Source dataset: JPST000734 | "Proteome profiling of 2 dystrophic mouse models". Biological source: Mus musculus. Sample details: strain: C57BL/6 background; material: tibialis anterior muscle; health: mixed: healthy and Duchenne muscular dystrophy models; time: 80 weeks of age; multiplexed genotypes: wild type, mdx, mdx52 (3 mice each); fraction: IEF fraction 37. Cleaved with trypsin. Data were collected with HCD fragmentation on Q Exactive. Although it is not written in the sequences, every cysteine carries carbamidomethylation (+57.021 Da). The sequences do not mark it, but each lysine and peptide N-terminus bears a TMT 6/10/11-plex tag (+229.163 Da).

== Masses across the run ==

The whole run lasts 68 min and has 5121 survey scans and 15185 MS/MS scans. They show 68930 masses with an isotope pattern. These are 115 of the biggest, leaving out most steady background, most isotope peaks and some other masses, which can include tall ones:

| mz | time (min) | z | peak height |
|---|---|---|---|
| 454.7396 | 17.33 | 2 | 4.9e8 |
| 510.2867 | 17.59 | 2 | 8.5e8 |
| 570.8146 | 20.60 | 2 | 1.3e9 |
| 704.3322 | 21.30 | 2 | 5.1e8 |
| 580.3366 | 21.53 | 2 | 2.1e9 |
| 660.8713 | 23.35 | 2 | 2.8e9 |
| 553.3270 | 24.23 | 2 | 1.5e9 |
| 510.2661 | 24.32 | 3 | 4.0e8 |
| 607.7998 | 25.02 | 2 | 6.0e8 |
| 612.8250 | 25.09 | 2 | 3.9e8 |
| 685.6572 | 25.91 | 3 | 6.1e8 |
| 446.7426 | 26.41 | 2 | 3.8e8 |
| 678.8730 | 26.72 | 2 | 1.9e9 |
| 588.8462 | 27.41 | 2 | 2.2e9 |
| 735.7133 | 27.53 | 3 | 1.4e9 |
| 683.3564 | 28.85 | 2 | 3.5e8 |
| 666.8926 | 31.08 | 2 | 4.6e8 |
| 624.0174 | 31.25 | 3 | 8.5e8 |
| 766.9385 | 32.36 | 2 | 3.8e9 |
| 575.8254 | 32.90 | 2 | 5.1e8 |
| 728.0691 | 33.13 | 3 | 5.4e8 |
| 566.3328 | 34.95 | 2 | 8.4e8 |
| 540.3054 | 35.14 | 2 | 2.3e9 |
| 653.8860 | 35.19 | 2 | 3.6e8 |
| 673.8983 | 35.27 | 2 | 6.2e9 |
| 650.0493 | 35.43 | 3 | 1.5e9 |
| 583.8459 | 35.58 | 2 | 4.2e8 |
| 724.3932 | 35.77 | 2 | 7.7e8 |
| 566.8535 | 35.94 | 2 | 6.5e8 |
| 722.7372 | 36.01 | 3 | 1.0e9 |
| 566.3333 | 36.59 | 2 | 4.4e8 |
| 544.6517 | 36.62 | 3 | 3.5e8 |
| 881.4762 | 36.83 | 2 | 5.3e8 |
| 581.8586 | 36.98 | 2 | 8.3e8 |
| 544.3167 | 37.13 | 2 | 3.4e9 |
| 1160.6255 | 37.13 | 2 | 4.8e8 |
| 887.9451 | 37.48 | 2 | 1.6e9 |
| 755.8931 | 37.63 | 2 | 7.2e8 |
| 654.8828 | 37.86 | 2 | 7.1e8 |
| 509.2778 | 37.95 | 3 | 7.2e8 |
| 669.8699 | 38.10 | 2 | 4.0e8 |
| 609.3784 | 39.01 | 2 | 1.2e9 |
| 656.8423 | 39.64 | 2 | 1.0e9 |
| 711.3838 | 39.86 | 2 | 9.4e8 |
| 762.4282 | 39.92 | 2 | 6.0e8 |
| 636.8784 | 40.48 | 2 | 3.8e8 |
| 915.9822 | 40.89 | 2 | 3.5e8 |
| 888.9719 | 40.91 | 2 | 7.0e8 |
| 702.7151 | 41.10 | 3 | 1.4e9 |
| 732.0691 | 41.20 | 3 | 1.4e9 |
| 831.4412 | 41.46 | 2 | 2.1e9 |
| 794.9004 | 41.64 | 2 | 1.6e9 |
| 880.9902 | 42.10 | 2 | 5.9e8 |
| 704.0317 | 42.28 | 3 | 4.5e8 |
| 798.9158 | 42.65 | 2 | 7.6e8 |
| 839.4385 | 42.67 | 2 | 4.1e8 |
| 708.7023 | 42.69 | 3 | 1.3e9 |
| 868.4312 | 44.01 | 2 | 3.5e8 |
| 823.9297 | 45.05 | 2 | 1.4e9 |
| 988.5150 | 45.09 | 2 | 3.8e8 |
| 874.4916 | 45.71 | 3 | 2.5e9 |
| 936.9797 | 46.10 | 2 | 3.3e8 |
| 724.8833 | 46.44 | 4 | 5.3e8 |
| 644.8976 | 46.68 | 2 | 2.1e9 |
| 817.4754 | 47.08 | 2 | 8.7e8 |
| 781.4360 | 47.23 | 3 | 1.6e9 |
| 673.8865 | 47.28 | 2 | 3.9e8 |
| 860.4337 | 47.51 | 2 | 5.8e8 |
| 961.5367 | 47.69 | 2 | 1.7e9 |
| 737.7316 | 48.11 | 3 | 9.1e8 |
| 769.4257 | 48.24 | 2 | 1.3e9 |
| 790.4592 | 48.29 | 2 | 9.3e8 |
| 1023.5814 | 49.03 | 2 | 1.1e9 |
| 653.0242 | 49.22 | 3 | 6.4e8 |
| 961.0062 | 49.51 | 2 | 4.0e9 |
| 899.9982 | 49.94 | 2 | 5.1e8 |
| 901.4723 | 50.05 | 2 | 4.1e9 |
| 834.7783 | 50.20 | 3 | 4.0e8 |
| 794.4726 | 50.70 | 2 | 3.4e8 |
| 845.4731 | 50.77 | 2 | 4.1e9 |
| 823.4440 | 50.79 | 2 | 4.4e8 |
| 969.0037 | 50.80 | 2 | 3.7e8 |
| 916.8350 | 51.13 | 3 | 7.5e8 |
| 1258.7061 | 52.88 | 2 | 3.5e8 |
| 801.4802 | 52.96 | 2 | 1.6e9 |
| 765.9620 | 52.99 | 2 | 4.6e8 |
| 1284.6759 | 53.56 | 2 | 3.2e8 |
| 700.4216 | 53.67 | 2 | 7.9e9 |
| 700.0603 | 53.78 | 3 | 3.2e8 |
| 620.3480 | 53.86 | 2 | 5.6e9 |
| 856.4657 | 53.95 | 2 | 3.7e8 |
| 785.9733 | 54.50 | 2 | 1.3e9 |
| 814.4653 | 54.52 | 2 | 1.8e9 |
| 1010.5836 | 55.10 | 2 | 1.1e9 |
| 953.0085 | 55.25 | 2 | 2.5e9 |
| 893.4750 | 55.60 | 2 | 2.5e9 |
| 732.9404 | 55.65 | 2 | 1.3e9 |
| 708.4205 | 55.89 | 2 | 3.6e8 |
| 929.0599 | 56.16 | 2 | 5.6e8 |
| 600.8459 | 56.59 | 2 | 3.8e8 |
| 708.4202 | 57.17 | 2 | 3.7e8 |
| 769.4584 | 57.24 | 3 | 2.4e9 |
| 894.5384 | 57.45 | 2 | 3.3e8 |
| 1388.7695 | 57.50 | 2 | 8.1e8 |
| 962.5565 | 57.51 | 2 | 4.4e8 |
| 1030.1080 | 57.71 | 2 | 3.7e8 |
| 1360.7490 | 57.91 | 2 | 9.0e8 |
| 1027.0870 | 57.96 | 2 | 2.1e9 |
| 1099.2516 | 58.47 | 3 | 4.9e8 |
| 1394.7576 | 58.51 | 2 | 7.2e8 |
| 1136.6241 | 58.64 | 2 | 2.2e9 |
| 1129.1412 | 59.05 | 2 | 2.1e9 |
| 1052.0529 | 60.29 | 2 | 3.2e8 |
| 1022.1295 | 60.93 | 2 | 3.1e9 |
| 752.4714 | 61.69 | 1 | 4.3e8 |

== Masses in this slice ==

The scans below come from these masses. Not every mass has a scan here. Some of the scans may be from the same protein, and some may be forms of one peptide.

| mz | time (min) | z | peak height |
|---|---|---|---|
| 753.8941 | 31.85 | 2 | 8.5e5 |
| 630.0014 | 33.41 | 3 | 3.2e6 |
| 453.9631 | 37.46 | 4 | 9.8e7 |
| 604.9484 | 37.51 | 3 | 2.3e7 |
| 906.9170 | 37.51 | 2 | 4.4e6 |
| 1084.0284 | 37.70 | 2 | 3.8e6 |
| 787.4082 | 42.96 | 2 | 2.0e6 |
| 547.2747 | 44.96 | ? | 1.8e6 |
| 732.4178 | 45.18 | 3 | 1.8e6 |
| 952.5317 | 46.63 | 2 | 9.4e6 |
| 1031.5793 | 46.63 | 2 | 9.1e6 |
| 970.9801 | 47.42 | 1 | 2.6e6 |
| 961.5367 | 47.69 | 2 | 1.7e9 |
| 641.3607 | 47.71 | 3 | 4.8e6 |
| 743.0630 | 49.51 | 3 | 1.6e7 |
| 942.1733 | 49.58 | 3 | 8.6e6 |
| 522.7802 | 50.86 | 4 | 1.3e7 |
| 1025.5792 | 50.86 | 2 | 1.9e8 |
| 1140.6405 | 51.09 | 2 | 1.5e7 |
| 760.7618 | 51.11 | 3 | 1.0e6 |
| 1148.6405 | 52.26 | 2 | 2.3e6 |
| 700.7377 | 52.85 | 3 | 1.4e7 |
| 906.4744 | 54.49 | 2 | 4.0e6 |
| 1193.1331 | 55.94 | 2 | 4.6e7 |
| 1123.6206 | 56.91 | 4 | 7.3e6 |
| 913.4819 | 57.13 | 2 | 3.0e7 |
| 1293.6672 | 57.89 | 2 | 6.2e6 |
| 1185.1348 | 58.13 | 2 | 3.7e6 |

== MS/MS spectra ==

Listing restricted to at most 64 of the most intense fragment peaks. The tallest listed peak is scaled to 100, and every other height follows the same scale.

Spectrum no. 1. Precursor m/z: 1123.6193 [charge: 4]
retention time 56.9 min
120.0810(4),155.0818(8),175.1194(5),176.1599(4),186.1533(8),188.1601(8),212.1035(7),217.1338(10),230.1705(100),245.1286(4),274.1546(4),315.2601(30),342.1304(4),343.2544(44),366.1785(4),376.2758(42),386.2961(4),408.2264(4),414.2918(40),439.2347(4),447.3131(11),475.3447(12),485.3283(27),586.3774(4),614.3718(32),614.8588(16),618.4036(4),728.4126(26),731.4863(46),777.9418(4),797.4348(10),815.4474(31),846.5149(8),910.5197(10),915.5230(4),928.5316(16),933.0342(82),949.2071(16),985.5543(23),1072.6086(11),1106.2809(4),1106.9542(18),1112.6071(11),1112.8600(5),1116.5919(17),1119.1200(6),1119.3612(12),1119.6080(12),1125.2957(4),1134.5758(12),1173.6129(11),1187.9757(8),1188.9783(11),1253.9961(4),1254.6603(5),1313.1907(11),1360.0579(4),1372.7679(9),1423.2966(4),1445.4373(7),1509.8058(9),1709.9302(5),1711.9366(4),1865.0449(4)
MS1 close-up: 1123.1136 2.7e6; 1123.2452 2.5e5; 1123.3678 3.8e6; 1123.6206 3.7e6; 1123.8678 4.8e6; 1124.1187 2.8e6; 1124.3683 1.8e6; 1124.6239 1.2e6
Peptide: IAAENSIGMGPFVETPNALVIRDPITVPERP(+15.99)EDLEVK (10%) or IAAENSIGMGPFVETPNALVIRDP(+15.99)ITVPERPEDLEVK (10%) or IAAENSIGMGPFVETPNALVIRDPITVP(+15.99)ERPEDLEVK (10%)
Annotated peaks (top candidate): y1 (376.28), y2 (475.34), y27+++ (1106.95), y35+++ (1360.06), b1 (343.25), b2 (414.29), b3 (485.33), b4 (614.37), b5 (728.41), b6 (815.45), b7 (928.53), b8 (985.55), b9 (1116.59), b10 (1173.61), b23++ (1313.19), y3-H2O (586.38), b6-H2O (797.43), b7-H2O (910.52), b27-NH3++ (1509.81), a1 (315.26), a2 (386.30), precursor-NH3++++ (1119.36), internal GP (155.08), internal PN (212.10), internal PF-CO (217.13), internal PF (245.13), imm. F (120.08), tag ion (230.17), precursor-NH3++++ 13C (1119.61)

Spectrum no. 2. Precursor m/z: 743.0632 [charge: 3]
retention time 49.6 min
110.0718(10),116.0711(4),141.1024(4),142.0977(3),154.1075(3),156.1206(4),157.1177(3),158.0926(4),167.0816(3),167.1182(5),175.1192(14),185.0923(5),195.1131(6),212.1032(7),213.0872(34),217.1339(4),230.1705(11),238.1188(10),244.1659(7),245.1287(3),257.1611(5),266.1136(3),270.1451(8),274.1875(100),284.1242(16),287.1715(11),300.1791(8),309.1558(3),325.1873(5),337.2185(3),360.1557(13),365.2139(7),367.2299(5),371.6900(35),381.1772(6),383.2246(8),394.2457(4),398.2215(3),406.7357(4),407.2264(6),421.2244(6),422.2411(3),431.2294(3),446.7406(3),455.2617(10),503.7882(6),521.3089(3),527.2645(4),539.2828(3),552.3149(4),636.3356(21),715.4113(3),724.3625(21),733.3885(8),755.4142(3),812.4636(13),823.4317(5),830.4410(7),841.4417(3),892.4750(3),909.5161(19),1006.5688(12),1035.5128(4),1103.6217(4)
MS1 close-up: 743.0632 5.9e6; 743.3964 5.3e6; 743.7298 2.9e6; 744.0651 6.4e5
Peptide: HP(+15.99)FDVPDAPPPPNIVDVR (40%) or H(+15.99)PFDVPDAPPPPNIVDVR (35%)
Annotated peaks (top candidate): y1 (175.12), y2 (274.19), y3++ (195.11), y6 (715.41), y7 (812.46), y7++ (406.74), y8 (909.52), y8++ (455.26), y9 (1006.57), y9++ (503.79), y10 (1103.62), y10++ (552.31), b1 (367.23), b4++ (371.69), b5 (841.44), b5++ (421.22), b7++ (527.26), y1-NH3 (158.09), y2-NH3 (257.16), y7-NH3++ (398.22), y12-H2O++ (636.34), b4-H2O (724.36), b5-H2O (823.43), b7-H2O (1035.51), internal PD-CO (185.09), internal PN (212.10), internal PD (213.09), internal PDA (284.12), internal PPN (309.16), internal PNI (325.19), internal PDAP (381.18), internal PPNI (422.24), internal PPNIV (521.31), internal PNIVD (539.28), imm. H (110.07), tag ion (230.17)

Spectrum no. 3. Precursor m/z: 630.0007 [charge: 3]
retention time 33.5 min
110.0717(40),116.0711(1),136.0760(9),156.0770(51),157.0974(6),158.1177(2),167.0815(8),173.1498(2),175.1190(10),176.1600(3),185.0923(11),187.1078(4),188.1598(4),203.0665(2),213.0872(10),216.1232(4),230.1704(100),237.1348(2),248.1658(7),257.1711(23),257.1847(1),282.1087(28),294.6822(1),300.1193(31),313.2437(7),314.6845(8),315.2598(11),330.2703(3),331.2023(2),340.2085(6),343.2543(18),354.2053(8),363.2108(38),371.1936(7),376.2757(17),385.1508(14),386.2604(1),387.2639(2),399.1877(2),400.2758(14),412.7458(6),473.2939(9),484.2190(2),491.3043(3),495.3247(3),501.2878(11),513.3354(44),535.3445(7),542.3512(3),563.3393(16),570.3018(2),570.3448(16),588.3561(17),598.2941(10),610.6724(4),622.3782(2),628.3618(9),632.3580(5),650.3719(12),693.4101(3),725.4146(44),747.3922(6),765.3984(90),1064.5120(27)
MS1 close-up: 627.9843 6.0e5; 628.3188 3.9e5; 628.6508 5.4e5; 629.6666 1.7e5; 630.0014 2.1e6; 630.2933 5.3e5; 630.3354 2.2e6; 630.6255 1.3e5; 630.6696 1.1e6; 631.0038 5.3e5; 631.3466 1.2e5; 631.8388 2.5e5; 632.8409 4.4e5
Peptide: IGYSDPSDVPDKH (99%)
Annotated peaks: y1 (156.08), y2 (513.34), y2++ (257.17), y3 (628.36), y3++ (314.68), y4 (725.41), y4++ (363.21), y5++ (412.75), b1 (343.25), b2 (400.28), b3 (563.34), b4 (650.37), b5 (765.40), b8 (1064.51), y2-H2O (495.32), y4-H2O++ (354.21), b4-H2O (632.36), b5-H2O (747.39), a1 (315.26), a3 (535.34), a4 (622.38), internal PS-CO (157.10), internal PS-H2O (167.08), internal PS (185.09), internal SD (203.07), internal DP (213.09), internal SDP-H2O (282.11), internal SDP (300.12), internal PSDV (399.19), internal DK (473.29), internal PDK (570.34), imm. H (110.07), imm. Y (136.08), tag ion (230.17)

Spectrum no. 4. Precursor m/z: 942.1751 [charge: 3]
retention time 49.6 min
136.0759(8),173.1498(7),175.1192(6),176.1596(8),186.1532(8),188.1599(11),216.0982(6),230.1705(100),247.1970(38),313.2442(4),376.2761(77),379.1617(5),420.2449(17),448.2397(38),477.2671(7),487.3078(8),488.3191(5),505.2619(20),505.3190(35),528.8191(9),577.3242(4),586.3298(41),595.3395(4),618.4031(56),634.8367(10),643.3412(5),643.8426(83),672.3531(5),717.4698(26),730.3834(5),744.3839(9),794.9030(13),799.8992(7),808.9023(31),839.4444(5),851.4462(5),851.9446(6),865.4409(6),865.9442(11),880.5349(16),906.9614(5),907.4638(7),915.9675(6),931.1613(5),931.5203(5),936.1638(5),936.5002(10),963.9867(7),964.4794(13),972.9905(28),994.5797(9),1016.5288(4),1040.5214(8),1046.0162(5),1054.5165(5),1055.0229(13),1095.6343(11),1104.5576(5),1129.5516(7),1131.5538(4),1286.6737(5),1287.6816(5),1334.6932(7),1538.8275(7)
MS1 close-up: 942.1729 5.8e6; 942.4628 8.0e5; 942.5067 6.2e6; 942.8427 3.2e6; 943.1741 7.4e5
Peptide: W(+31.99)GPPKDDGGSEITNYVLEK (90%)
Annotated peaks: y1 (376.28), y2 (505.32), y3 (618.40), y4 (717.47), y5 (880.53), y6 (994.58), y7 (1095.63), y12 (1538.83), b1 (448.24), b2 (505.26), b5++ (528.82), b6++ (586.33), b7 (1286.67), b7++ (643.84), b8++ (672.35), b10++ (744.38), b11++ (808.90), b12++ (865.44), b13++ (915.97), b14++ (972.99), b15++ (1054.52), y2-H2O (487.31), b6-H2O++ (577.32), b7-H2O++ (634.84), b11-H2O++ (799.90), b13-H2O++ (906.96), b14-H2O++ (963.99), b14-NH3++ (964.48), b15-NH3++ (1046.02), a1 (420.24), a2 (477.27), precursor-H2O+++ (936.16), precursor-NH3+++ (936.50), internal TN (216.10), internal TNY (379.16), internal PPKDDG (839.44), imm. Y (136.08), tag ion (230.17), b12++ 13C (865.94), b13-H2O++ 13C (907.46), b15++ 13C (1055.02), b7 13C (1287.68)

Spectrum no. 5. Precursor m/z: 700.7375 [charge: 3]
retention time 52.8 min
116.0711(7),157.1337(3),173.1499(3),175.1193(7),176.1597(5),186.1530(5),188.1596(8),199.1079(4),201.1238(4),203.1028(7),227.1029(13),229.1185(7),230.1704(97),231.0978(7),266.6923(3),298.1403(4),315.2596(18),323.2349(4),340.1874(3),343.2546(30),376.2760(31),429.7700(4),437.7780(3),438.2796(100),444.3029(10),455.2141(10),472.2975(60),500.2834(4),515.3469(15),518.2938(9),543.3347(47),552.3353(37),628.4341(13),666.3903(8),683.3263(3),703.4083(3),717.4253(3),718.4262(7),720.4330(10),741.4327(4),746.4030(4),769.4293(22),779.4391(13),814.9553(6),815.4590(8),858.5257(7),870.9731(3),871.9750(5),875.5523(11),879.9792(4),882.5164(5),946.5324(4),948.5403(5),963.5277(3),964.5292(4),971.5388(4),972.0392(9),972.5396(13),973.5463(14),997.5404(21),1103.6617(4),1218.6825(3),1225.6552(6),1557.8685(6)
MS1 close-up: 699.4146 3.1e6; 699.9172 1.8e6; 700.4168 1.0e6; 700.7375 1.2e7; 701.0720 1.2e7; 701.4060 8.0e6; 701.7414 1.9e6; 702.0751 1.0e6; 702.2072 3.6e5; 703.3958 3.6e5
Peptide: LEAPELDLDSE(+14.02)LRK (90%)
Annotated peaks: y1 (376.28), y2++ (266.69), y3++ (323.23), y5 (875.55), y5++ (438.28), y7 (1103.66), y7++ (552.34), y8 (1218.68), y9++ (666.39), y11 (1557.87), y11++ (779.44), y12++ (814.96), b1 (343.25), b2 (472.30), b3 (543.33), b5 (769.43), b6 (882.52), b7 (997.54), b9 (1225.66), y3-NH3 (628.43), y5-NH3 (858.53), y5-NH3++ (429.77), y6-NH3 (973.55), y13-NH3++ (870.97), a1 (315.26), a2 (444.30), a5 (741.43), internal PE-CO (199.11), internal LD-CO (201.12), internal SE(+14.02)-CO (203.10), internal PE (227.10), internal LD (229.12), internal SE(+14.02) (231.10), internal EAP (298.14), internal PEL (340.19), internal PELD (455.21), internal SE(+14.02)LR (500.28), internal PELDLD (683.33), tag ion (230.17), y12++ 13C (815.46)

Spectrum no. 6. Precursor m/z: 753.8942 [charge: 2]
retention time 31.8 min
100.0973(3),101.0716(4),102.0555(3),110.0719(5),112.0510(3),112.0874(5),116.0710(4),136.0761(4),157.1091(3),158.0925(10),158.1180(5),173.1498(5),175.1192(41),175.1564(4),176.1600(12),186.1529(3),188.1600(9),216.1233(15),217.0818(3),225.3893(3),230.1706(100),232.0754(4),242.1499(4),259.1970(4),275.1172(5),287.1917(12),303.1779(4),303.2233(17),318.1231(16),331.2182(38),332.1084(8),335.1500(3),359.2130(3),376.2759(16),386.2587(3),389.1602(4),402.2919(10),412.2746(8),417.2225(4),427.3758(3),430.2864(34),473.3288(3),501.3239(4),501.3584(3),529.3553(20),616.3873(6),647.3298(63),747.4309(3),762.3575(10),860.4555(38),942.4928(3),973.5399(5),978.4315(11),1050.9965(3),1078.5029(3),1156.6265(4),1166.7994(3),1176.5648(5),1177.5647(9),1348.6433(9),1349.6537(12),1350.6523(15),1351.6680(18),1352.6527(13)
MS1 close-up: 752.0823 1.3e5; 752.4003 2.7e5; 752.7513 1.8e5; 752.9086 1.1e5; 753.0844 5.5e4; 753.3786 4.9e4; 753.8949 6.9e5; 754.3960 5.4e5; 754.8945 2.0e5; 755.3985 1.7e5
Peptide: TVVSEDIQACR (99%)
Annotated peaks: y1 (175.12), y2 (335.15), y5 (647.33), y6 (762.36), y8 (978.43), y10 (1176.56), b1 (331.22), b2 (430.29), b3 (529.36), b4 (616.39), b6 (860.46), b7 (973.54), y1-H2O (157.11), y1-NH3 (158.09), y2-NH3 (318.12), y3-NH3 (389.16), b2-H2O (412.27), a1 (303.22), a2 (402.29), a3 (501.36), internal SE (217.08), internal AC (232.08), internal IQ (242.15), internal SED (332.11), imm. Q (101.07), imm. E (102.06), imm. R-NH3 (112.09), tag ion (230.17)

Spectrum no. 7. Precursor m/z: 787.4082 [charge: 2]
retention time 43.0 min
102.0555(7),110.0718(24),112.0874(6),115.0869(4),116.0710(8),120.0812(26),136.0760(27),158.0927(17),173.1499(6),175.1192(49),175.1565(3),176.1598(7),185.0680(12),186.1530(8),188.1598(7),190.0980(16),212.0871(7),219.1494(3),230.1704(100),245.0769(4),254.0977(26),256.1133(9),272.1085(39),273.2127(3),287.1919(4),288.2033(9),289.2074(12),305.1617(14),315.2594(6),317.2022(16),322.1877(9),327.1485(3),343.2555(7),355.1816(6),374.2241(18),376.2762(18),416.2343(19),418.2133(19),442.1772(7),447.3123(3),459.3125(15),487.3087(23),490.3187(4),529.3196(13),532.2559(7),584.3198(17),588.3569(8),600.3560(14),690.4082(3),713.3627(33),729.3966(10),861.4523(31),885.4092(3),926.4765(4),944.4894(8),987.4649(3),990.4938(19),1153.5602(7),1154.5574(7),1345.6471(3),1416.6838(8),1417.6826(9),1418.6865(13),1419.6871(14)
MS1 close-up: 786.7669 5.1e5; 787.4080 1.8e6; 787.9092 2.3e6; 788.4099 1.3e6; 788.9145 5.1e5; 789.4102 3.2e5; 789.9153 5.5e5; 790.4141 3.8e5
Peptide: SGLTTGDEYVFR (99%)
Annotated peaks: y1 (175.12), y2 (322.19), y4 (584.32), y5 (713.36), y7 (885.41), b1 (317.20), b2 (374.22), b3 (487.31), b4 (588.36), b7 (861.45), b8 (990.49), b9 (1153.56), y1-NH3 (158.09), y2-NH3 (305.16), a1 (289.21), a3 (459.31), imm. E (102.06), imm. R-NH3 (112.09), imm. F (120.08), imm. Y (136.08), tag ion (230.17), b9 13C (1154.56)

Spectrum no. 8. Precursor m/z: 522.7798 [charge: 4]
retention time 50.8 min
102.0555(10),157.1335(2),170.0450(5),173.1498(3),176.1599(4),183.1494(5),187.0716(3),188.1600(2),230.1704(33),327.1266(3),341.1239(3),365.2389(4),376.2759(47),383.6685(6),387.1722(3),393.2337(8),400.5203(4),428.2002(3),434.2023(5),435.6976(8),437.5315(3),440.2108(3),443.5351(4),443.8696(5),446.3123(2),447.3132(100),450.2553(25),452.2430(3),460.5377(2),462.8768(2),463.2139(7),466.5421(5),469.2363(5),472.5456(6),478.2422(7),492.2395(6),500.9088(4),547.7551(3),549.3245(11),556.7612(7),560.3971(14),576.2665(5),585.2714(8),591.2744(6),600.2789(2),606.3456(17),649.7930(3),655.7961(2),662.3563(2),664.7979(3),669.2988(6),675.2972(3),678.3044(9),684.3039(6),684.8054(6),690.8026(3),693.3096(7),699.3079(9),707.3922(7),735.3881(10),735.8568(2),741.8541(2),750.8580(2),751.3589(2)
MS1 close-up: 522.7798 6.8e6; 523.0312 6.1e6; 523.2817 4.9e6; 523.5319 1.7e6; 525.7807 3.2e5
Peptide: YGVGEPLESESLIAK and a calcium ion in place of two protons (+37.947 Da), position not fixed by the fragments (90%)
Annotated peaks: y1 (376.28), y2 (447.31), y3 (560.40), b1 (393.23), b2 (450.26), b3 (549.32), b4 (606.35), b5 (735.39), a1 (365.24), a5 (707.39), internal GE (187.07), imm. E (102.06), tag ion (230.17)

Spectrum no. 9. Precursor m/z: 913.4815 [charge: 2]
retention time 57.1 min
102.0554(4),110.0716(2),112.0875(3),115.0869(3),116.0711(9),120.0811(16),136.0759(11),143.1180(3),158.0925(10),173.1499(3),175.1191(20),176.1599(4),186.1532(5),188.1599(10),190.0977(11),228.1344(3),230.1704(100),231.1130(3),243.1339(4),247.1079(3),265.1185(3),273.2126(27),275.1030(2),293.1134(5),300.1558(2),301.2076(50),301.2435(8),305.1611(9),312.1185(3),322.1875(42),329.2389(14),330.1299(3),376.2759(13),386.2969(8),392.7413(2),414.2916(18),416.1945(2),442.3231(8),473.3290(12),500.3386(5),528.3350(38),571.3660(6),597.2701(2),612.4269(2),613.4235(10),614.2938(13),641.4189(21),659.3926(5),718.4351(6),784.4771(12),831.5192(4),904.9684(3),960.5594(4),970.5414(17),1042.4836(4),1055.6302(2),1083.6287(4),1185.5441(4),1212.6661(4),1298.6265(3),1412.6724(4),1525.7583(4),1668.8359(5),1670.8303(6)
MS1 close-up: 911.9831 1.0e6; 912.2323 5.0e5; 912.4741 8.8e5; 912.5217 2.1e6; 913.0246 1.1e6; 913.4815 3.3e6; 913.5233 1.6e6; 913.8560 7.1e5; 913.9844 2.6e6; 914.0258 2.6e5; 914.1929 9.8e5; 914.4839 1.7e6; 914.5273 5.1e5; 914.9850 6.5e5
Peptide: ALNLE(+14.02)EGIEYEFR (90%)
Annotated peaks: y1 (175.12), y2 (322.19), y4 (614.29), y8 (1042.48), y9 (1185.54), y10 (1298.63), y11 (1412.67), y12 (1525.76), b1 (301.21), b2 (414.29), b3 (528.34), b4 (641.42), b5 (784.48), b7 (970.54), b8 (1083.63), b9 (1212.67), y1-NH3 (158.09), y2-NH3 (305.16), y4-NH3 (597.27), a1 (273.21), a2 (386.30), a3 (500.34), a4 (613.42), a8 (1055.63), precursor-NH3++ (904.97), internal LN (228.13), internal IE (243.13), internal EY-CO (265.12), internal EY-H2O (275.10), internal EY (293.11), internal EGI (300.16), internal E(+14.02)EG-H2O (312.12), internal E(+14.02)EG (330.13), imm. E (102.06), imm. R-NH3 (112.09), imm. F (120.08), imm. Y (136.08), tag ion (230.17)

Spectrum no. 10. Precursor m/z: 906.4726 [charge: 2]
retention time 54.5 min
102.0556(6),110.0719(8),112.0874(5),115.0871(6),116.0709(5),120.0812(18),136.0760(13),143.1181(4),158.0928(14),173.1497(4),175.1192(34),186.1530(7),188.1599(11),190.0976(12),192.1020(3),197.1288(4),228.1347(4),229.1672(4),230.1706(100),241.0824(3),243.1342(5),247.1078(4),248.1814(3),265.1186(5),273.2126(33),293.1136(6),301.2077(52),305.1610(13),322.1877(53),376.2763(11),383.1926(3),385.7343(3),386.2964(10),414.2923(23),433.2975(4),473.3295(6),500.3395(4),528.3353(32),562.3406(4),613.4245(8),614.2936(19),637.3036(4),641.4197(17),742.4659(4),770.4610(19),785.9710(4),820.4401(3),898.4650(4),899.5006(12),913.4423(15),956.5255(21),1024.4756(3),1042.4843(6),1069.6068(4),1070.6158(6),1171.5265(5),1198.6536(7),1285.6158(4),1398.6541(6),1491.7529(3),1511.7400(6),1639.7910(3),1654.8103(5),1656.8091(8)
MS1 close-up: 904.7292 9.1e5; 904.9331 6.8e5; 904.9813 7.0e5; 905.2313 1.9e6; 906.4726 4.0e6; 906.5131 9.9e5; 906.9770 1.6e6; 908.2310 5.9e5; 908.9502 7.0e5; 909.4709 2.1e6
Relative to scan 9, the neutral mass is about 14.02 Da lighter. The peaks in common include scan 9's b1, b2, b3, b4, y1, y2, y4 and y8. Shifted by that mass: scan 9's b5 to 770.46, b7 to 956.53, b8 to 1069.61, b9 to 1198.65, y9 to 1171.53.
Peptide: ALNLEEGIEYEFR (99%)
Annotated peaks: y1 (175.12), y2 (322.19), y4 (614.29), y7 (913.44), y8 (1042.48), y9 (1171.53), y11 (1398.65), y12 (1511.74), b1 (301.21), b2 (414.29), b3 (528.34), b4 (641.42), b5 (770.46), b6 (899.50), b7 (956.53), b8 (1069.61), b9 (1198.65), y1-NH3 (158.09), y2-NH3 (305.16), y8-H2O (1024.48), a1 (273.21), a2 (386.30), a3 (500.34), a4 (613.42), a5 (742.47), internal LN (228.13), internal LE (243.13), internal EY-CO (265.12), internal EY (293.11), imm. E (102.06), imm. R-NH3 (112.09), imm. F (120.08), imm. Y (136.08), tag ion (230.17)

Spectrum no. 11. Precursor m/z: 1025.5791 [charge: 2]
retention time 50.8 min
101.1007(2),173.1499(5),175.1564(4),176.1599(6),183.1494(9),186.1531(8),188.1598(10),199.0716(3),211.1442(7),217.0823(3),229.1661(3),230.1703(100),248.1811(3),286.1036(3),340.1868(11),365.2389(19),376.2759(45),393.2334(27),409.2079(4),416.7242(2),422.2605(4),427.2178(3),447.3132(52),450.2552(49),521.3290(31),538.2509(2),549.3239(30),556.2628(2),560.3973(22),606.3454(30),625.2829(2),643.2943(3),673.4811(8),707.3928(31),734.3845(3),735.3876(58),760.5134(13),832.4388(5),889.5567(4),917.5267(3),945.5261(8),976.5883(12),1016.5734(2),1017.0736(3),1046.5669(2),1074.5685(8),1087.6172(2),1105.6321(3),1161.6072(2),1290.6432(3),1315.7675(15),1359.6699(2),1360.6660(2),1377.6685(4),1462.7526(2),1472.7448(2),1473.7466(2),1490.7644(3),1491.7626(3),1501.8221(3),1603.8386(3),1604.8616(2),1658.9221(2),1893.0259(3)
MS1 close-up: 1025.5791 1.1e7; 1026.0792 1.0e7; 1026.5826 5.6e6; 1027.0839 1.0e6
Against scan 8, this peptide measures about 37.95 Da lighter. The peaks in common include scan 8's b1, b2, b3, b4, b5, y1, y2 and y3.
Peptide: YGVGEPLESESLIAK (99%)
Annotated peaks: y1 (376.28), y2 (447.31), y3 (560.40), y4 (673.48), y5 (760.51), y6 (889.56), y7 (976.59), y8 (1105.63), y10 (1315.77), y12 (1501.82), b1 (393.23), b2 (450.26), b3 (549.32), b4 (606.35), b5 (735.39), b6 (832.44), b7 (945.53), b8 (1074.57), b9 (1161.61), b10 (1290.64), b11 (1377.67), b12 (1490.76), b13 (1603.84), y8-H2O (1087.62), b11-H2O (1359.67), b12-H2O (1472.74), a1 (365.24), a2 (422.26), a3 (521.33), a5 (707.39), a7 (917.53), a8 (1046.57), precursor-H2O++ (1016.57), precursor-NH3++ (1017.07), internal PL-CO (183.15), internal ES-H2O (199.07), internal PL (211.14), internal ES (217.08), internal EPL (340.19), internal PLES (427.22), internal PLESE (556.26), internal PLESES (643.29), tag ion (230.17), b11-H2O 13C (1360.67), b12-H2O 13C (1473.75), b12 13C (1491.76)

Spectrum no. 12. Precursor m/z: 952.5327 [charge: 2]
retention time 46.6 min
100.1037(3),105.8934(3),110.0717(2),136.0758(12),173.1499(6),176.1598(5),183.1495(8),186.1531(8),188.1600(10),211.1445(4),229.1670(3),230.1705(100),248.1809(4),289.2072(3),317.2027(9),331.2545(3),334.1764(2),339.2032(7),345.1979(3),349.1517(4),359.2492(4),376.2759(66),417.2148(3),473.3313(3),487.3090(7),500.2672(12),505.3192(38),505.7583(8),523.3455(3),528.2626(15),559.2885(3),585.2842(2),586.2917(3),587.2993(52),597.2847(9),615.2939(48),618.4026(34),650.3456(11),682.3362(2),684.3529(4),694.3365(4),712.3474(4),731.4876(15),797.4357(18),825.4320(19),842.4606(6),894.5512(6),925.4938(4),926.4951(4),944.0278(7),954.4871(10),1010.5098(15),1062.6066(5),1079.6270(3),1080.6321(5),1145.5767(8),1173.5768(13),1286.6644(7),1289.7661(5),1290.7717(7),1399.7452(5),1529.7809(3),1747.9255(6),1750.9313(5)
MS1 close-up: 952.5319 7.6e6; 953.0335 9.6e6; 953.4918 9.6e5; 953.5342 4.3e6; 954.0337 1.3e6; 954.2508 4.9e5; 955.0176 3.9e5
Peptide: SD(-18.01)GGSPIQGYIIEK (85%)
Annotated peaks: y1 (376.28), y2 (505.32), y3 (618.40), y4 (731.49), y5 (894.55), y7 (1079.63), y9 (1289.77), b1 (317.20), b4 (528.26), b5 (615.29), b6 (712.35), b7 (825.43), b9 (1010.51), b10 (1173.58), b11 (1286.66), b12 (1399.75), y1-NH3 (359.25), y2-H2O (487.31), y7-NH3 (1062.61), b5-H2O (597.28), b6-H2O (694.34), a1 (289.21), a4 (500.27), a5 (587.30), a6 (684.35), a7 (797.44), a10 (1145.58), internal PI-CO (183.15), internal PI (211.14), internal GYI (334.18), internal PIQ (339.20), internal QGY (349.15), internal PIQGY (559.29), imm. Y (136.08), tag ion (230.17), y9 13C (1290.77)

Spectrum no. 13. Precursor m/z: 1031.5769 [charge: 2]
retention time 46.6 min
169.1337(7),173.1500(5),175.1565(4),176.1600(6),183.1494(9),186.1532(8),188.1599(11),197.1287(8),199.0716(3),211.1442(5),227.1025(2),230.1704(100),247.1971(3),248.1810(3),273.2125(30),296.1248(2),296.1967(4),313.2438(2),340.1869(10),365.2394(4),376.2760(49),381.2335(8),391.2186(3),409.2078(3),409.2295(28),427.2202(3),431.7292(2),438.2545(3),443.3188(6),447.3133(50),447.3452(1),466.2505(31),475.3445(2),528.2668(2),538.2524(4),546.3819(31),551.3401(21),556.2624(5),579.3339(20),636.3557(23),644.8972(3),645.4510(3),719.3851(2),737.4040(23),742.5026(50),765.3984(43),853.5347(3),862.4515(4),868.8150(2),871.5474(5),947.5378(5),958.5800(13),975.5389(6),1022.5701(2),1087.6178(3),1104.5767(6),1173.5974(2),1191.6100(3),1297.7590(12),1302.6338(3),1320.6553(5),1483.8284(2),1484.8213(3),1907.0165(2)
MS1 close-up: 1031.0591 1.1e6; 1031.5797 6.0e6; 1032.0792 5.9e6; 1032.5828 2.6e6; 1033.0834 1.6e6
Peptide: no confident match

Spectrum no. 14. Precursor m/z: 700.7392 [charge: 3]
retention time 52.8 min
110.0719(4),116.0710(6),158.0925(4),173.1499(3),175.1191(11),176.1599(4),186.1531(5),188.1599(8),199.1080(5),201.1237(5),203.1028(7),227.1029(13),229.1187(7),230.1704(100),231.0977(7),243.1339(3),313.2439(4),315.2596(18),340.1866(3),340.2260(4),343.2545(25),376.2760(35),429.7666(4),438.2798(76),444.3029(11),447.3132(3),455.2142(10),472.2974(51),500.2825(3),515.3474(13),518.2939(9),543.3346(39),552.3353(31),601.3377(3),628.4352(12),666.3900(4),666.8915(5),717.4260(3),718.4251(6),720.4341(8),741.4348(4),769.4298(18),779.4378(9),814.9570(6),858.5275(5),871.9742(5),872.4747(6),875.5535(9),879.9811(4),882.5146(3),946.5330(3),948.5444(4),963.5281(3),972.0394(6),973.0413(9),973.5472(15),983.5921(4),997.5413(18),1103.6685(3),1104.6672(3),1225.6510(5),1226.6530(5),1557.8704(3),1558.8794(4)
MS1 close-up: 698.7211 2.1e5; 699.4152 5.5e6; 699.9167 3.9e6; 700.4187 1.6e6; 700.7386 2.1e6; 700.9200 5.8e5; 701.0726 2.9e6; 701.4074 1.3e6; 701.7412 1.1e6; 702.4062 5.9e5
Same precursor as scan 5 and at about the same time. Shared peaks include scan 5's y5, y5++, y7, y7++, y9++, y11, y11++ and y12++.
Peptide: LEAPELDLDSE(+14.02)LRK (85%)
Annotated peaks: y1 (376.28), y5 (875.55), y5++ (438.28), y7 (1103.67), y7++ (552.34), y9++ (666.39), y11 (1557.87), y11++ (779.44), y12++ (814.96), b1 (343.25), b2 (472.30), b3 (543.33), b5 (769.43), b6 (882.51), b7 (997.54), b9 (1225.65), y3-NH3 (628.44), y5-NH3 (858.53), y5-NH3++ (429.77), y6-NH3 (973.55), y8-NH3++ (601.34), a1 (315.26), a2 (444.30), a5 (741.43), internal PE-CO (199.11), internal LD-CO (201.12), internal SE(+14.02)-CO (203.10), internal PE (227.10), internal LD (229.12), internal SE(+14.02) (231.10), internal EL (243.13), internal PEL (340.19), internal PELD (455.21), internal SE(+14.02)LR (500.28), tag ion (230.17), y9++ 13C (666.89), y7 13C (1104.67), b9 13C (1226.65), y11 13C (1558.88)

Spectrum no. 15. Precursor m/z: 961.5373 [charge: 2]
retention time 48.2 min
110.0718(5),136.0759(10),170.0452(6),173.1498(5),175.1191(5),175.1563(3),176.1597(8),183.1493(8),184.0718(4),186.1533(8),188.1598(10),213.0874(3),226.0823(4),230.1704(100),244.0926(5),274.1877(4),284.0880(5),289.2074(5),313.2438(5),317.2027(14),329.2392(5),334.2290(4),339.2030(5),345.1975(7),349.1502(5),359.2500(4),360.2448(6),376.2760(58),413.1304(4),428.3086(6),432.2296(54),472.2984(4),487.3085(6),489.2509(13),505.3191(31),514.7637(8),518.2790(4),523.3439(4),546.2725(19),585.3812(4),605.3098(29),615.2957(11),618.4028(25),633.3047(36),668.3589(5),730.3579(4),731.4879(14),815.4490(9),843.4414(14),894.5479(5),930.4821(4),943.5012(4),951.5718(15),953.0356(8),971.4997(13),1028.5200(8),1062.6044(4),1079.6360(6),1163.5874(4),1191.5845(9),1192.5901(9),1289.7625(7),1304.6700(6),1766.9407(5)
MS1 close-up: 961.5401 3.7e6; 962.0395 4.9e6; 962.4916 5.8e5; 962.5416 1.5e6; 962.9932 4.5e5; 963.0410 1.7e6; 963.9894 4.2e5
Compared with scan 12, the neutral mass is about 18.01 Da heavier. Recurring here: scan 12's b1, y1, y2, y3, y4, y5, y7 and y9. Moved by the same mass: that scan's b4 to 546.27, b5 to 633.30, b6 to 730.36, b7 to 843.44, b9 to 1028.52.
Peptide: SDGGSPIQGYIIEK (99%)
Annotated peaks: y1 (376.28), y2 (505.32), y3 (618.40), y4 (731.49), y5 (894.55), y6 (951.57), y7 (1079.64), y9 (1289.76), b1 (317.20), b2 (432.23), b3 (489.25), b4 (546.27), b5 (633.30), b6 (730.36), b7 (843.44), b8 (971.50), b9 (1028.52), b10 (1191.58), b11 (1304.67), y1-NH3 (359.25), y2-H2O (487.31), y7-NH3 (1062.60), b5-H2O (615.30), a1 (289.21), a4 (518.28), a5 (605.31), a7 (815.45), a8 (943.50), a10 (1163.59), internal PIQ (339.20), internal QGY (349.15), imm. Y (136.08), tag ion (230.17), b10 13C (1192.59)

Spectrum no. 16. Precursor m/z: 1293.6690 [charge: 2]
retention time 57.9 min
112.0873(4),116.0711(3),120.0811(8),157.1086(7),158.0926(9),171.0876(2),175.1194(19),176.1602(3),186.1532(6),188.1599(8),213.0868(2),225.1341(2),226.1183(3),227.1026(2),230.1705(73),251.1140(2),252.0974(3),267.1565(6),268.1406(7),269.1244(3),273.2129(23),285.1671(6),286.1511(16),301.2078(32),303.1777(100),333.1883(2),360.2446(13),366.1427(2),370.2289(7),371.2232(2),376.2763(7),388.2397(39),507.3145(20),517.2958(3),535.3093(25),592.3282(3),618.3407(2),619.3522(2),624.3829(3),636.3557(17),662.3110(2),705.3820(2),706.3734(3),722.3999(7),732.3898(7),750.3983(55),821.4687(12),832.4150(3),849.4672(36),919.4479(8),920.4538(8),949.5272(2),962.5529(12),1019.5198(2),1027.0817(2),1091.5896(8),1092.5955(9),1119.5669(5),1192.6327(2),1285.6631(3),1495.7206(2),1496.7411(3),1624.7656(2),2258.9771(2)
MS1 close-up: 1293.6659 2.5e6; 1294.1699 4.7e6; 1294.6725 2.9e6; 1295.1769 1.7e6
Peptide: ASFTNVIETQFTVSGLTE(+14.02)DQR (75%) or ASFTNVIETQFTVSGLTED(+14.02)QR (15%)
Annotated peaks (top candidate): y1 (175.12), y2 (303.18), y5 (662.31), y7 (832.42), y8 (919.45), y10 (1119.57), y14 (1624.77), b1 (301.21), b2 (388.24), b3 (535.31), b4 (636.36), b5 (750.40), b6 (849.47), b7 (962.55), b8 (1091.59), b9 (1192.63), y1-H2O (157.11), y1-NH3 (158.09), y2-H2O (285.17), y2-NH3 (286.15), b2-H2O (370.23), b3-H2O (517.30), b4-H2O (618.34), b5-H2O (732.39), a1 (273.21), a2 (360.24), a3 (507.31), a5 (722.40), a6 (821.47), imm. R-NH3 (112.09), imm. F (120.08), tag ion (230.17), y8 13C (920.45), b8 13C (1092.60)

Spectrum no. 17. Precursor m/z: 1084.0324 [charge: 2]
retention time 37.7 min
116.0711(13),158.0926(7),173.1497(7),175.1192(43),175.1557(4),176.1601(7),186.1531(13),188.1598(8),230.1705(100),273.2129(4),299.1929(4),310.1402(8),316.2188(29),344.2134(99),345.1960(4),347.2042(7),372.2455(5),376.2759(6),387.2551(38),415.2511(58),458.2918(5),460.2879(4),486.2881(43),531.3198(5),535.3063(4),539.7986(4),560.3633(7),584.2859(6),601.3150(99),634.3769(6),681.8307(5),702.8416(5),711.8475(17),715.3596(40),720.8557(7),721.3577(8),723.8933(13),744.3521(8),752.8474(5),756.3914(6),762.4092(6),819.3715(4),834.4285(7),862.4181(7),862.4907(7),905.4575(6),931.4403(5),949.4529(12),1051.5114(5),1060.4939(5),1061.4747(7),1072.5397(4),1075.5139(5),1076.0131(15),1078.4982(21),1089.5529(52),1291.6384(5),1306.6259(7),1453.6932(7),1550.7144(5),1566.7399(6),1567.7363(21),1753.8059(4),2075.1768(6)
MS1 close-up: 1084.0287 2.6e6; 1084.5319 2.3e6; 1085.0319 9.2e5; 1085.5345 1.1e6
Peptide: NAADNFSEPSE(+14.02)SSGAITAR (90%)
Annotated peaks: y1 (175.12), y3 (347.20), y4 (460.29), y5 (531.32), y8 (762.41), y11 (1089.55), y15 (1566.74), b1 (344.21), b2 (415.25), b3 (486.29), b4 (601.32), b5 (715.36), b6 (862.42), b7 (949.45), b8 (1078.50), y1-NH3 (158.09), b4-NH3 (584.29), b7-H2O (931.44), b8-H2O (1060.49), b8-NH3 (1061.47), a1 (316.22), a2 (387.26), a3 (458.29), a6 (834.43), precursor-NH3++ (1075.51), tag ion (230.17)

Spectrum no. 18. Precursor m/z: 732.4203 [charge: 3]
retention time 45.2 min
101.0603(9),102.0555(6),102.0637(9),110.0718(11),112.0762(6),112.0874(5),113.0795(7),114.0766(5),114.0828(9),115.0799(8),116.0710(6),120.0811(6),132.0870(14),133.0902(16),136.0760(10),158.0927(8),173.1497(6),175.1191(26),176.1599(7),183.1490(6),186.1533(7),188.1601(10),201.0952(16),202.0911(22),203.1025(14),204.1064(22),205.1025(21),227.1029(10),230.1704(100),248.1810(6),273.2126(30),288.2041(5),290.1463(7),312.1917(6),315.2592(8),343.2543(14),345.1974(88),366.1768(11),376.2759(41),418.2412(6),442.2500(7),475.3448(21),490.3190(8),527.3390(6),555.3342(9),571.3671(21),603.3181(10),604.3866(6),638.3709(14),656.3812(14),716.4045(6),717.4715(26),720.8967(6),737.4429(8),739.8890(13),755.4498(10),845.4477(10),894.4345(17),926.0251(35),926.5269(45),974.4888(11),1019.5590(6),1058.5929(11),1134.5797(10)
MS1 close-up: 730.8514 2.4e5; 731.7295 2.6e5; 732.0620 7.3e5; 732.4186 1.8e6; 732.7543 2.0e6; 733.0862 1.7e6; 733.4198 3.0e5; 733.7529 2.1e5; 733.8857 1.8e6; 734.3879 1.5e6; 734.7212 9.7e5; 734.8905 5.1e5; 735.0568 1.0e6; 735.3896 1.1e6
Peptide: DPITVPERPEDLEVK (99%)
Annotated peaks: y1 (376.28), y2 (475.34), y3 (604.39), y4 (717.47), y7 (1058.59), y10++ (720.90), y14++ (926.03), b1 (345.20), b2 (442.25), b3 (555.33), b4 (656.38), b5 (755.45), b11++ (739.89), b4-H2O (638.37), b5-H2O (737.44), a3 (527.34), internal PIT (312.19), imm. E (102.06), imm. R-NH3 (112.09), tag ion (230.17), y14++ 13C (926.53)

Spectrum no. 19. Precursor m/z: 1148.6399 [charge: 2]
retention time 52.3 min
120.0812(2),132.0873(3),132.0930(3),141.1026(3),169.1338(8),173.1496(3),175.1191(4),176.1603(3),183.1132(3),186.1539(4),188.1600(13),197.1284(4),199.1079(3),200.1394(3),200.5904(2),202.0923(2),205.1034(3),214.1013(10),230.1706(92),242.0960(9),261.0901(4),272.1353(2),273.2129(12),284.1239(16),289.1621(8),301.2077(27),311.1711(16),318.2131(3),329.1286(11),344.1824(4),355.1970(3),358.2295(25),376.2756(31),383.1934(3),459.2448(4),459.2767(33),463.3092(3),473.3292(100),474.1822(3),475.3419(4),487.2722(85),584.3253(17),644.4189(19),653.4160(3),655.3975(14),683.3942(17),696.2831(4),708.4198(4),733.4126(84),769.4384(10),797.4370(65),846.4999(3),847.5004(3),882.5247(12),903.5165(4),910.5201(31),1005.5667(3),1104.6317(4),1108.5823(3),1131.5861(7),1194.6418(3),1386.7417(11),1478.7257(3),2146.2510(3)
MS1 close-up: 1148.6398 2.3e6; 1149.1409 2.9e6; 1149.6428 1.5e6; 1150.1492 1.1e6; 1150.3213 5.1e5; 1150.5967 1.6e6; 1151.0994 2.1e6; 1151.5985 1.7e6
Peptide: AGEPVNIPADVTGLP(+15.99)M(+15.99)PK (75%)
Annotated peaks: y1 (376.28), y2 (473.33), y4 (733.41), y5 (846.50), y6 (903.52), y11 (1386.74), b1 (301.21), b2 (358.23), b3 (487.27), b4 (584.33), b5 (683.39), b6 (797.44), b7 (910.52), a1 (273.21), a3 (459.28), a5 (655.40), a6 (769.44), a7 (882.52), internal PV-CO (169.13), internal PV (197.13), internal P(+15.99)M(+15.99) (261.09), internal GEP (284.12), internal PVN (311.17), internal GEPV (383.19), tag ion (230.17), y5 13C (847.50)

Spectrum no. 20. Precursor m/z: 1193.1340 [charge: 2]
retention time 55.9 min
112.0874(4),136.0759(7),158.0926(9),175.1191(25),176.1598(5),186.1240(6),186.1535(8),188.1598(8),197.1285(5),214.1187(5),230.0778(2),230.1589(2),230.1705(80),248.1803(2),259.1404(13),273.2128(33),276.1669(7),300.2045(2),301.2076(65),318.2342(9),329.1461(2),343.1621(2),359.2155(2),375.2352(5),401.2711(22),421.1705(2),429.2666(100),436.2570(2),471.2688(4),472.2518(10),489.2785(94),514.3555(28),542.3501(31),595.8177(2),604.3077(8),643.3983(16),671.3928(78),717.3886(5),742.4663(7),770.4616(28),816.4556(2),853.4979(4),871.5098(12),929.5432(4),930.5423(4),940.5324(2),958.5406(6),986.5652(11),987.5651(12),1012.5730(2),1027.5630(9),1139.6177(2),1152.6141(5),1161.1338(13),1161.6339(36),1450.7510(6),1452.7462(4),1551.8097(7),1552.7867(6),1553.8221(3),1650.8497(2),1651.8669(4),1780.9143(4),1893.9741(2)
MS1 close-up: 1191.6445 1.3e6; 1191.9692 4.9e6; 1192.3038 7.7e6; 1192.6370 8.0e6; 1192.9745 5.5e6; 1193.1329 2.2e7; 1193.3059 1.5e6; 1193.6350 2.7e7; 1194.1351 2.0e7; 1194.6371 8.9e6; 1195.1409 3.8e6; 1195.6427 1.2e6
Peptide: AQIEVTSSYTM(+15.99)LVIDNVTR (99%)
Annotated peaks: y1 (175.12), y2 (276.17), y3 (375.24), y4 (489.28), y5 (604.31), y6 (717.39), y7 (816.46), y8 (929.54), b1 (301.21), b2 (429.27), b3 (542.35), b4 (671.39), b5 (770.46), b6 (871.51), b7 (958.54), y1-NH3 (158.09), y2-NH3 (259.14), y4-H2O (471.27), y4-NH3 (472.25), y9-CH4SO (1012.57), y13-CH4SO (1450.75), y14-CH4SO (1551.81), b6-H2O (853.50), b7-H2O (940.53), b8-H2O (1027.56), b12-NH3 (1552.79), b13-H2O (1650.85), a1 (273.21), a2 (401.27), a3 (514.36), a4 (643.40), a5 (742.47), a7 (930.54), precursor-CH4SO++ (1161.13), internal NV-CO (186.12), internal NV (214.12), internal DN (230.08), internal DNV (329.15), internal IDN (343.16), imm. R-NH3 (112.09), imm. Y (136.08), tag ion (230.17), precursor-CH4SO++ 13C (1161.63)

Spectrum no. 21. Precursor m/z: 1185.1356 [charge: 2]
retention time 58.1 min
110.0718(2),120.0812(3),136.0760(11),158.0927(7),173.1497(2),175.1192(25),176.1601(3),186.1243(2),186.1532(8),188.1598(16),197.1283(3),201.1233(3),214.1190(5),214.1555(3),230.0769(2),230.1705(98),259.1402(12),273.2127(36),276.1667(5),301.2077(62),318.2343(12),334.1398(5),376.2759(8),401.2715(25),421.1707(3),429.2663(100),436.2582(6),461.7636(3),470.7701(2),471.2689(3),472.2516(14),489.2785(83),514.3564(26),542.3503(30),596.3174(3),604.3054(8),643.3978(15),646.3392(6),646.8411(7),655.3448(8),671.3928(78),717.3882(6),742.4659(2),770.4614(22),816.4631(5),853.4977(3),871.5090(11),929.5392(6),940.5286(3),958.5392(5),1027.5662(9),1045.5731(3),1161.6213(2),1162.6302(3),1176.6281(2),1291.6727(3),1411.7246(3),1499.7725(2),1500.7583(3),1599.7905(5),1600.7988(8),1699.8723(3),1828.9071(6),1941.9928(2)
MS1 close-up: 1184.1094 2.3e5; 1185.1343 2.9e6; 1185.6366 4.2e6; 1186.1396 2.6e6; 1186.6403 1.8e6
Against scan 20, the neutral mass is about 16.00 Da lighter. Recurring here: scan 20's b7, y1, y2, y4, y5, y6, y7 and y8.
Peptide: AQIEVTSSYTMLVIDNVTR (99%)
Annotated peaks: y1 (175.12), y2 (276.17), y4 (489.28), y5 (604.31), y6 (717.39), y7 (816.46), y8 (929.54), y10 (1161.62), y12 (1411.72), b1 (301.21), b2 (429.27), b3 (542.35), b4 (671.39), b5 (770.46), b6 (871.51), b7 (958.54), b8 (1045.57), y1-NH3 (158.09), y2-NH3 (259.14), y4-H2O (471.27), y4-NH3 (472.25), b6-H2O (853.50), b7-H2O (940.53), b8-H2O (1027.57), b10-H2O (1291.67), a1 (273.21), a2 (401.27), a3 (514.36), a4 (643.40), a5 (742.47), precursor-NH3++ (1176.63), internal NV-CO (186.12), internal VT (201.12), internal NV (214.12), internal DN (230.08), imm. Y (136.08), tag ion (230.17), y10 13C (1162.63)

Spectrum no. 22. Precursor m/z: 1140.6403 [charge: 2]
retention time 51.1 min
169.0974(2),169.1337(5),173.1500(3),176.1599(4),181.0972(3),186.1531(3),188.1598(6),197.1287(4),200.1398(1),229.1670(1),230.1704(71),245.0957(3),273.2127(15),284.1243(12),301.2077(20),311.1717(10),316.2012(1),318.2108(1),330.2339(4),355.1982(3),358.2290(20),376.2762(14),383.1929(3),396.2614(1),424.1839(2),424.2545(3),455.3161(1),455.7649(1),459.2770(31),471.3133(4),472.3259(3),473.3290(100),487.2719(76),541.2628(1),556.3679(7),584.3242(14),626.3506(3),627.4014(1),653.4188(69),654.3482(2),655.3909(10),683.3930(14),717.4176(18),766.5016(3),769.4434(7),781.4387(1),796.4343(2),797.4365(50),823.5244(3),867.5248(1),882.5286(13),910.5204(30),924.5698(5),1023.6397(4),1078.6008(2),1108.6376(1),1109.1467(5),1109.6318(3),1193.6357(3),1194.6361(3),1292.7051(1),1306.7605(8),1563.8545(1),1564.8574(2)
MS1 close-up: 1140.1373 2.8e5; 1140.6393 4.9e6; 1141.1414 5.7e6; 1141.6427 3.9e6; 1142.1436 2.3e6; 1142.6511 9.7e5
Peptide: AGEPVNIPADVTGLPM(+15.99)PK (99%)
Annotated peaks: y1 (376.28), y2 (473.33), y4 (717.42), b1 (301.21), b2 (358.23), b3 (487.27), b4 (584.32), b5 (683.39), b6 (797.44), b7 (910.52), b9 (1078.60), b10 (1193.64), b11 (1292.71), b14 (1563.85), y2-H2O (455.32), y3-CH4SO (556.37), y4-CH4SO (653.42), y5-CH4SO (766.50), y6-CH4SO (823.52), y7-CH4SO (924.57), y8-CH4SO (1023.64), y11-CH4SO (1306.76), a1 (273.21), a2 (330.23), a3 (459.28), a6 (769.44), a7 (882.53), precursor-CH4SO++ (1108.64), internal PA (169.10), internal PV-CO (169.13), internal PV (197.13), internal PM(+15.99) (245.10), internal GEP (284.12), internal PVN (311.17), internal GEPV (383.19), internal PVNI (424.25), internal PADVTG (541.26), tag ion (230.17), b10 13C (1194.64), b14 13C (1564.86)

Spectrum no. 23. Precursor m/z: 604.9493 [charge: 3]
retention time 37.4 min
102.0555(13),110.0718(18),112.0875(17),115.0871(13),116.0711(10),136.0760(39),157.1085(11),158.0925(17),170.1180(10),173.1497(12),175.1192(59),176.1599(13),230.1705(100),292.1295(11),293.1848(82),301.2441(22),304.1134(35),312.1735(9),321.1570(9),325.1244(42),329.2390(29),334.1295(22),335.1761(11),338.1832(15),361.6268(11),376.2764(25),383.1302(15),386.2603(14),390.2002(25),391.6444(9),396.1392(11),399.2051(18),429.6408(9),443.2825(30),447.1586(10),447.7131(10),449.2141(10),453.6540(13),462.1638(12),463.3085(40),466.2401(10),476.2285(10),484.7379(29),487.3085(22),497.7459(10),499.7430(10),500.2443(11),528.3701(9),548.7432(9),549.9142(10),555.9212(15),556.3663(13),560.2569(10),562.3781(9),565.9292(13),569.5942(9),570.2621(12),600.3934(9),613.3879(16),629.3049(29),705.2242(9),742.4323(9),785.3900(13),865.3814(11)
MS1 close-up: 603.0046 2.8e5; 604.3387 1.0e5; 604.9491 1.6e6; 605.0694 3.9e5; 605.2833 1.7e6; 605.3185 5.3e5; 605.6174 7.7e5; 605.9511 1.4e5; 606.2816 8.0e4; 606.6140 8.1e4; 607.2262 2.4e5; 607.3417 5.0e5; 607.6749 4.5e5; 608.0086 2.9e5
Peptide: VTGLTENSDYQYR and a calcium ion in place of two protons (+37.947 Da), position not fixed by the fragments (90%)
Annotated peaks: y1 (175.12), y2 (338.18), y3 (466.24), y4 (629.30), y5++ (391.64), b1 (329.24), b3 (487.31), b4 (600.39), y1-H2O (157.11), y1-NH3 (158.09), y2-NH3 (321.16), y3-NH3 (449.21), y5-NH3++ (383.13), a1 (301.24), imm. E (102.06), imm. R-NH3 (112.09), imm. Y (136.08), tag ion (230.17)

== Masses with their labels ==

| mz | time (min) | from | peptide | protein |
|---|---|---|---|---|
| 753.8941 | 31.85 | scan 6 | TVVSEDIQACR | Ttn |
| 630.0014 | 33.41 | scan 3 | IGYSDPSDVPDKH | Ttn |
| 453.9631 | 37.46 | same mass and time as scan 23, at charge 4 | VTGLTENSDYQYR plus a calcium ion in place of two protons (+37.947 Da), site not determined | Ttn |
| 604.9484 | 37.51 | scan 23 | VTGLTENSDYQYR + a calcium ion in place of two protons (+37.947 Da) (site open) | Ttn |
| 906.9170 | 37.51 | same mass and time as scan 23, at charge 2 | VTGLTENSDYQYR with a calcium ion in place of two protons (+37.947 Da); the site is not settled | Ttn |
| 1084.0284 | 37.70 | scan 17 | NAADNFSEPSE(+14.02)SSGAITAR | Ttn |
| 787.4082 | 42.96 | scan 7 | SGLTTGDEYVFR | Ttn |
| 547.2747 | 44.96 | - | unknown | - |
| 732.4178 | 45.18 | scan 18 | DPITVPERPEDLEVK | Ttn |
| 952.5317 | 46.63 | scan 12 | SD(-18.01)GGSPIQGYIIEK | Ttn |
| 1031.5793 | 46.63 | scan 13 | unknown | - |
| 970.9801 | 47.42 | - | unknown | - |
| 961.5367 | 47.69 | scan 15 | SDGGSPIQGYIIEK | Ttn |
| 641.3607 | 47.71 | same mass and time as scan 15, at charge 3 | SDGGSPIQGYIIEK | Ttn |
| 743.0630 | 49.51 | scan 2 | HP(+15.99)FDVPDAPPPPNIVDVR (only a guess) | Ttn, if the peptide is right |
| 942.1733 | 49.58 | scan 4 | W(+31.99)GPPKDDGGSEITNYVLEK | Ttn |
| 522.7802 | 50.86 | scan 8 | YGVGEPLESESLIAK plus a calcium ion in place of two protons (+37.947 Da), site not determined | Ttn |
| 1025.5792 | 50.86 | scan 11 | YGVGEPLESESLIAK | Ttn |
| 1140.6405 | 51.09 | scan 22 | AGEPVNIPADVTGLPM(+15.99)PK | Ttn |
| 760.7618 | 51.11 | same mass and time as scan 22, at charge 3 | AGEPVNIPADVTGLPM(+15.99)PK | Ttn |
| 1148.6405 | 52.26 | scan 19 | AGEPVNIPADVTGLP(+15.99)M(+15.99)PK (uncertain) | Ttn, if the peptide is right |
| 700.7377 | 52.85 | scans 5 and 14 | LEAPELDLDSE(+14.02)LRK | Ttn |
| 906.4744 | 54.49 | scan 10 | ALNLEEGIEYEFR | Ttn |
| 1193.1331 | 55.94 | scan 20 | AQIEVTSSYTM(+15.99)LVIDNVTR | Ttn |
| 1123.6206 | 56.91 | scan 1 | IAAENSIGMGPFVETPNALVIRDPITVPERP(+15.99)EDLEVK (only a guess) | Ttn, if the peptide is right |
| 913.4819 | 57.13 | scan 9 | ALNLE(+14.02)EGIEYEFR | Ttn |
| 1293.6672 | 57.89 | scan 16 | ASFTNVIETQFTVSGLTE(+14.02)DQR (site uncertain) | Ttn |
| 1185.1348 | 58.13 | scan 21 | AQIEVTSSYTMLVIDNVTR | Ttn |

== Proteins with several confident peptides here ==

- Scans 3, 4, 5, 6, 7, 8, 9, 10, 11, 12, 14, 15, 16, 17, 18, 20, 21, 22 and 23: 14 peptides of Titin (Ttn, A2ASS6). These scans cover residues 17109-17122, 17201-17218, 18501-18515, 21459-21471, 21886-21904, 22309-22319, 24506-24520, 25273-25285, 25359-25379, 25808-25821, 26470-26488, 26941-26959, 27934-27945 and 28916-28928 of its 35213 residues. Scans 1, 2 and 19 may belong here too.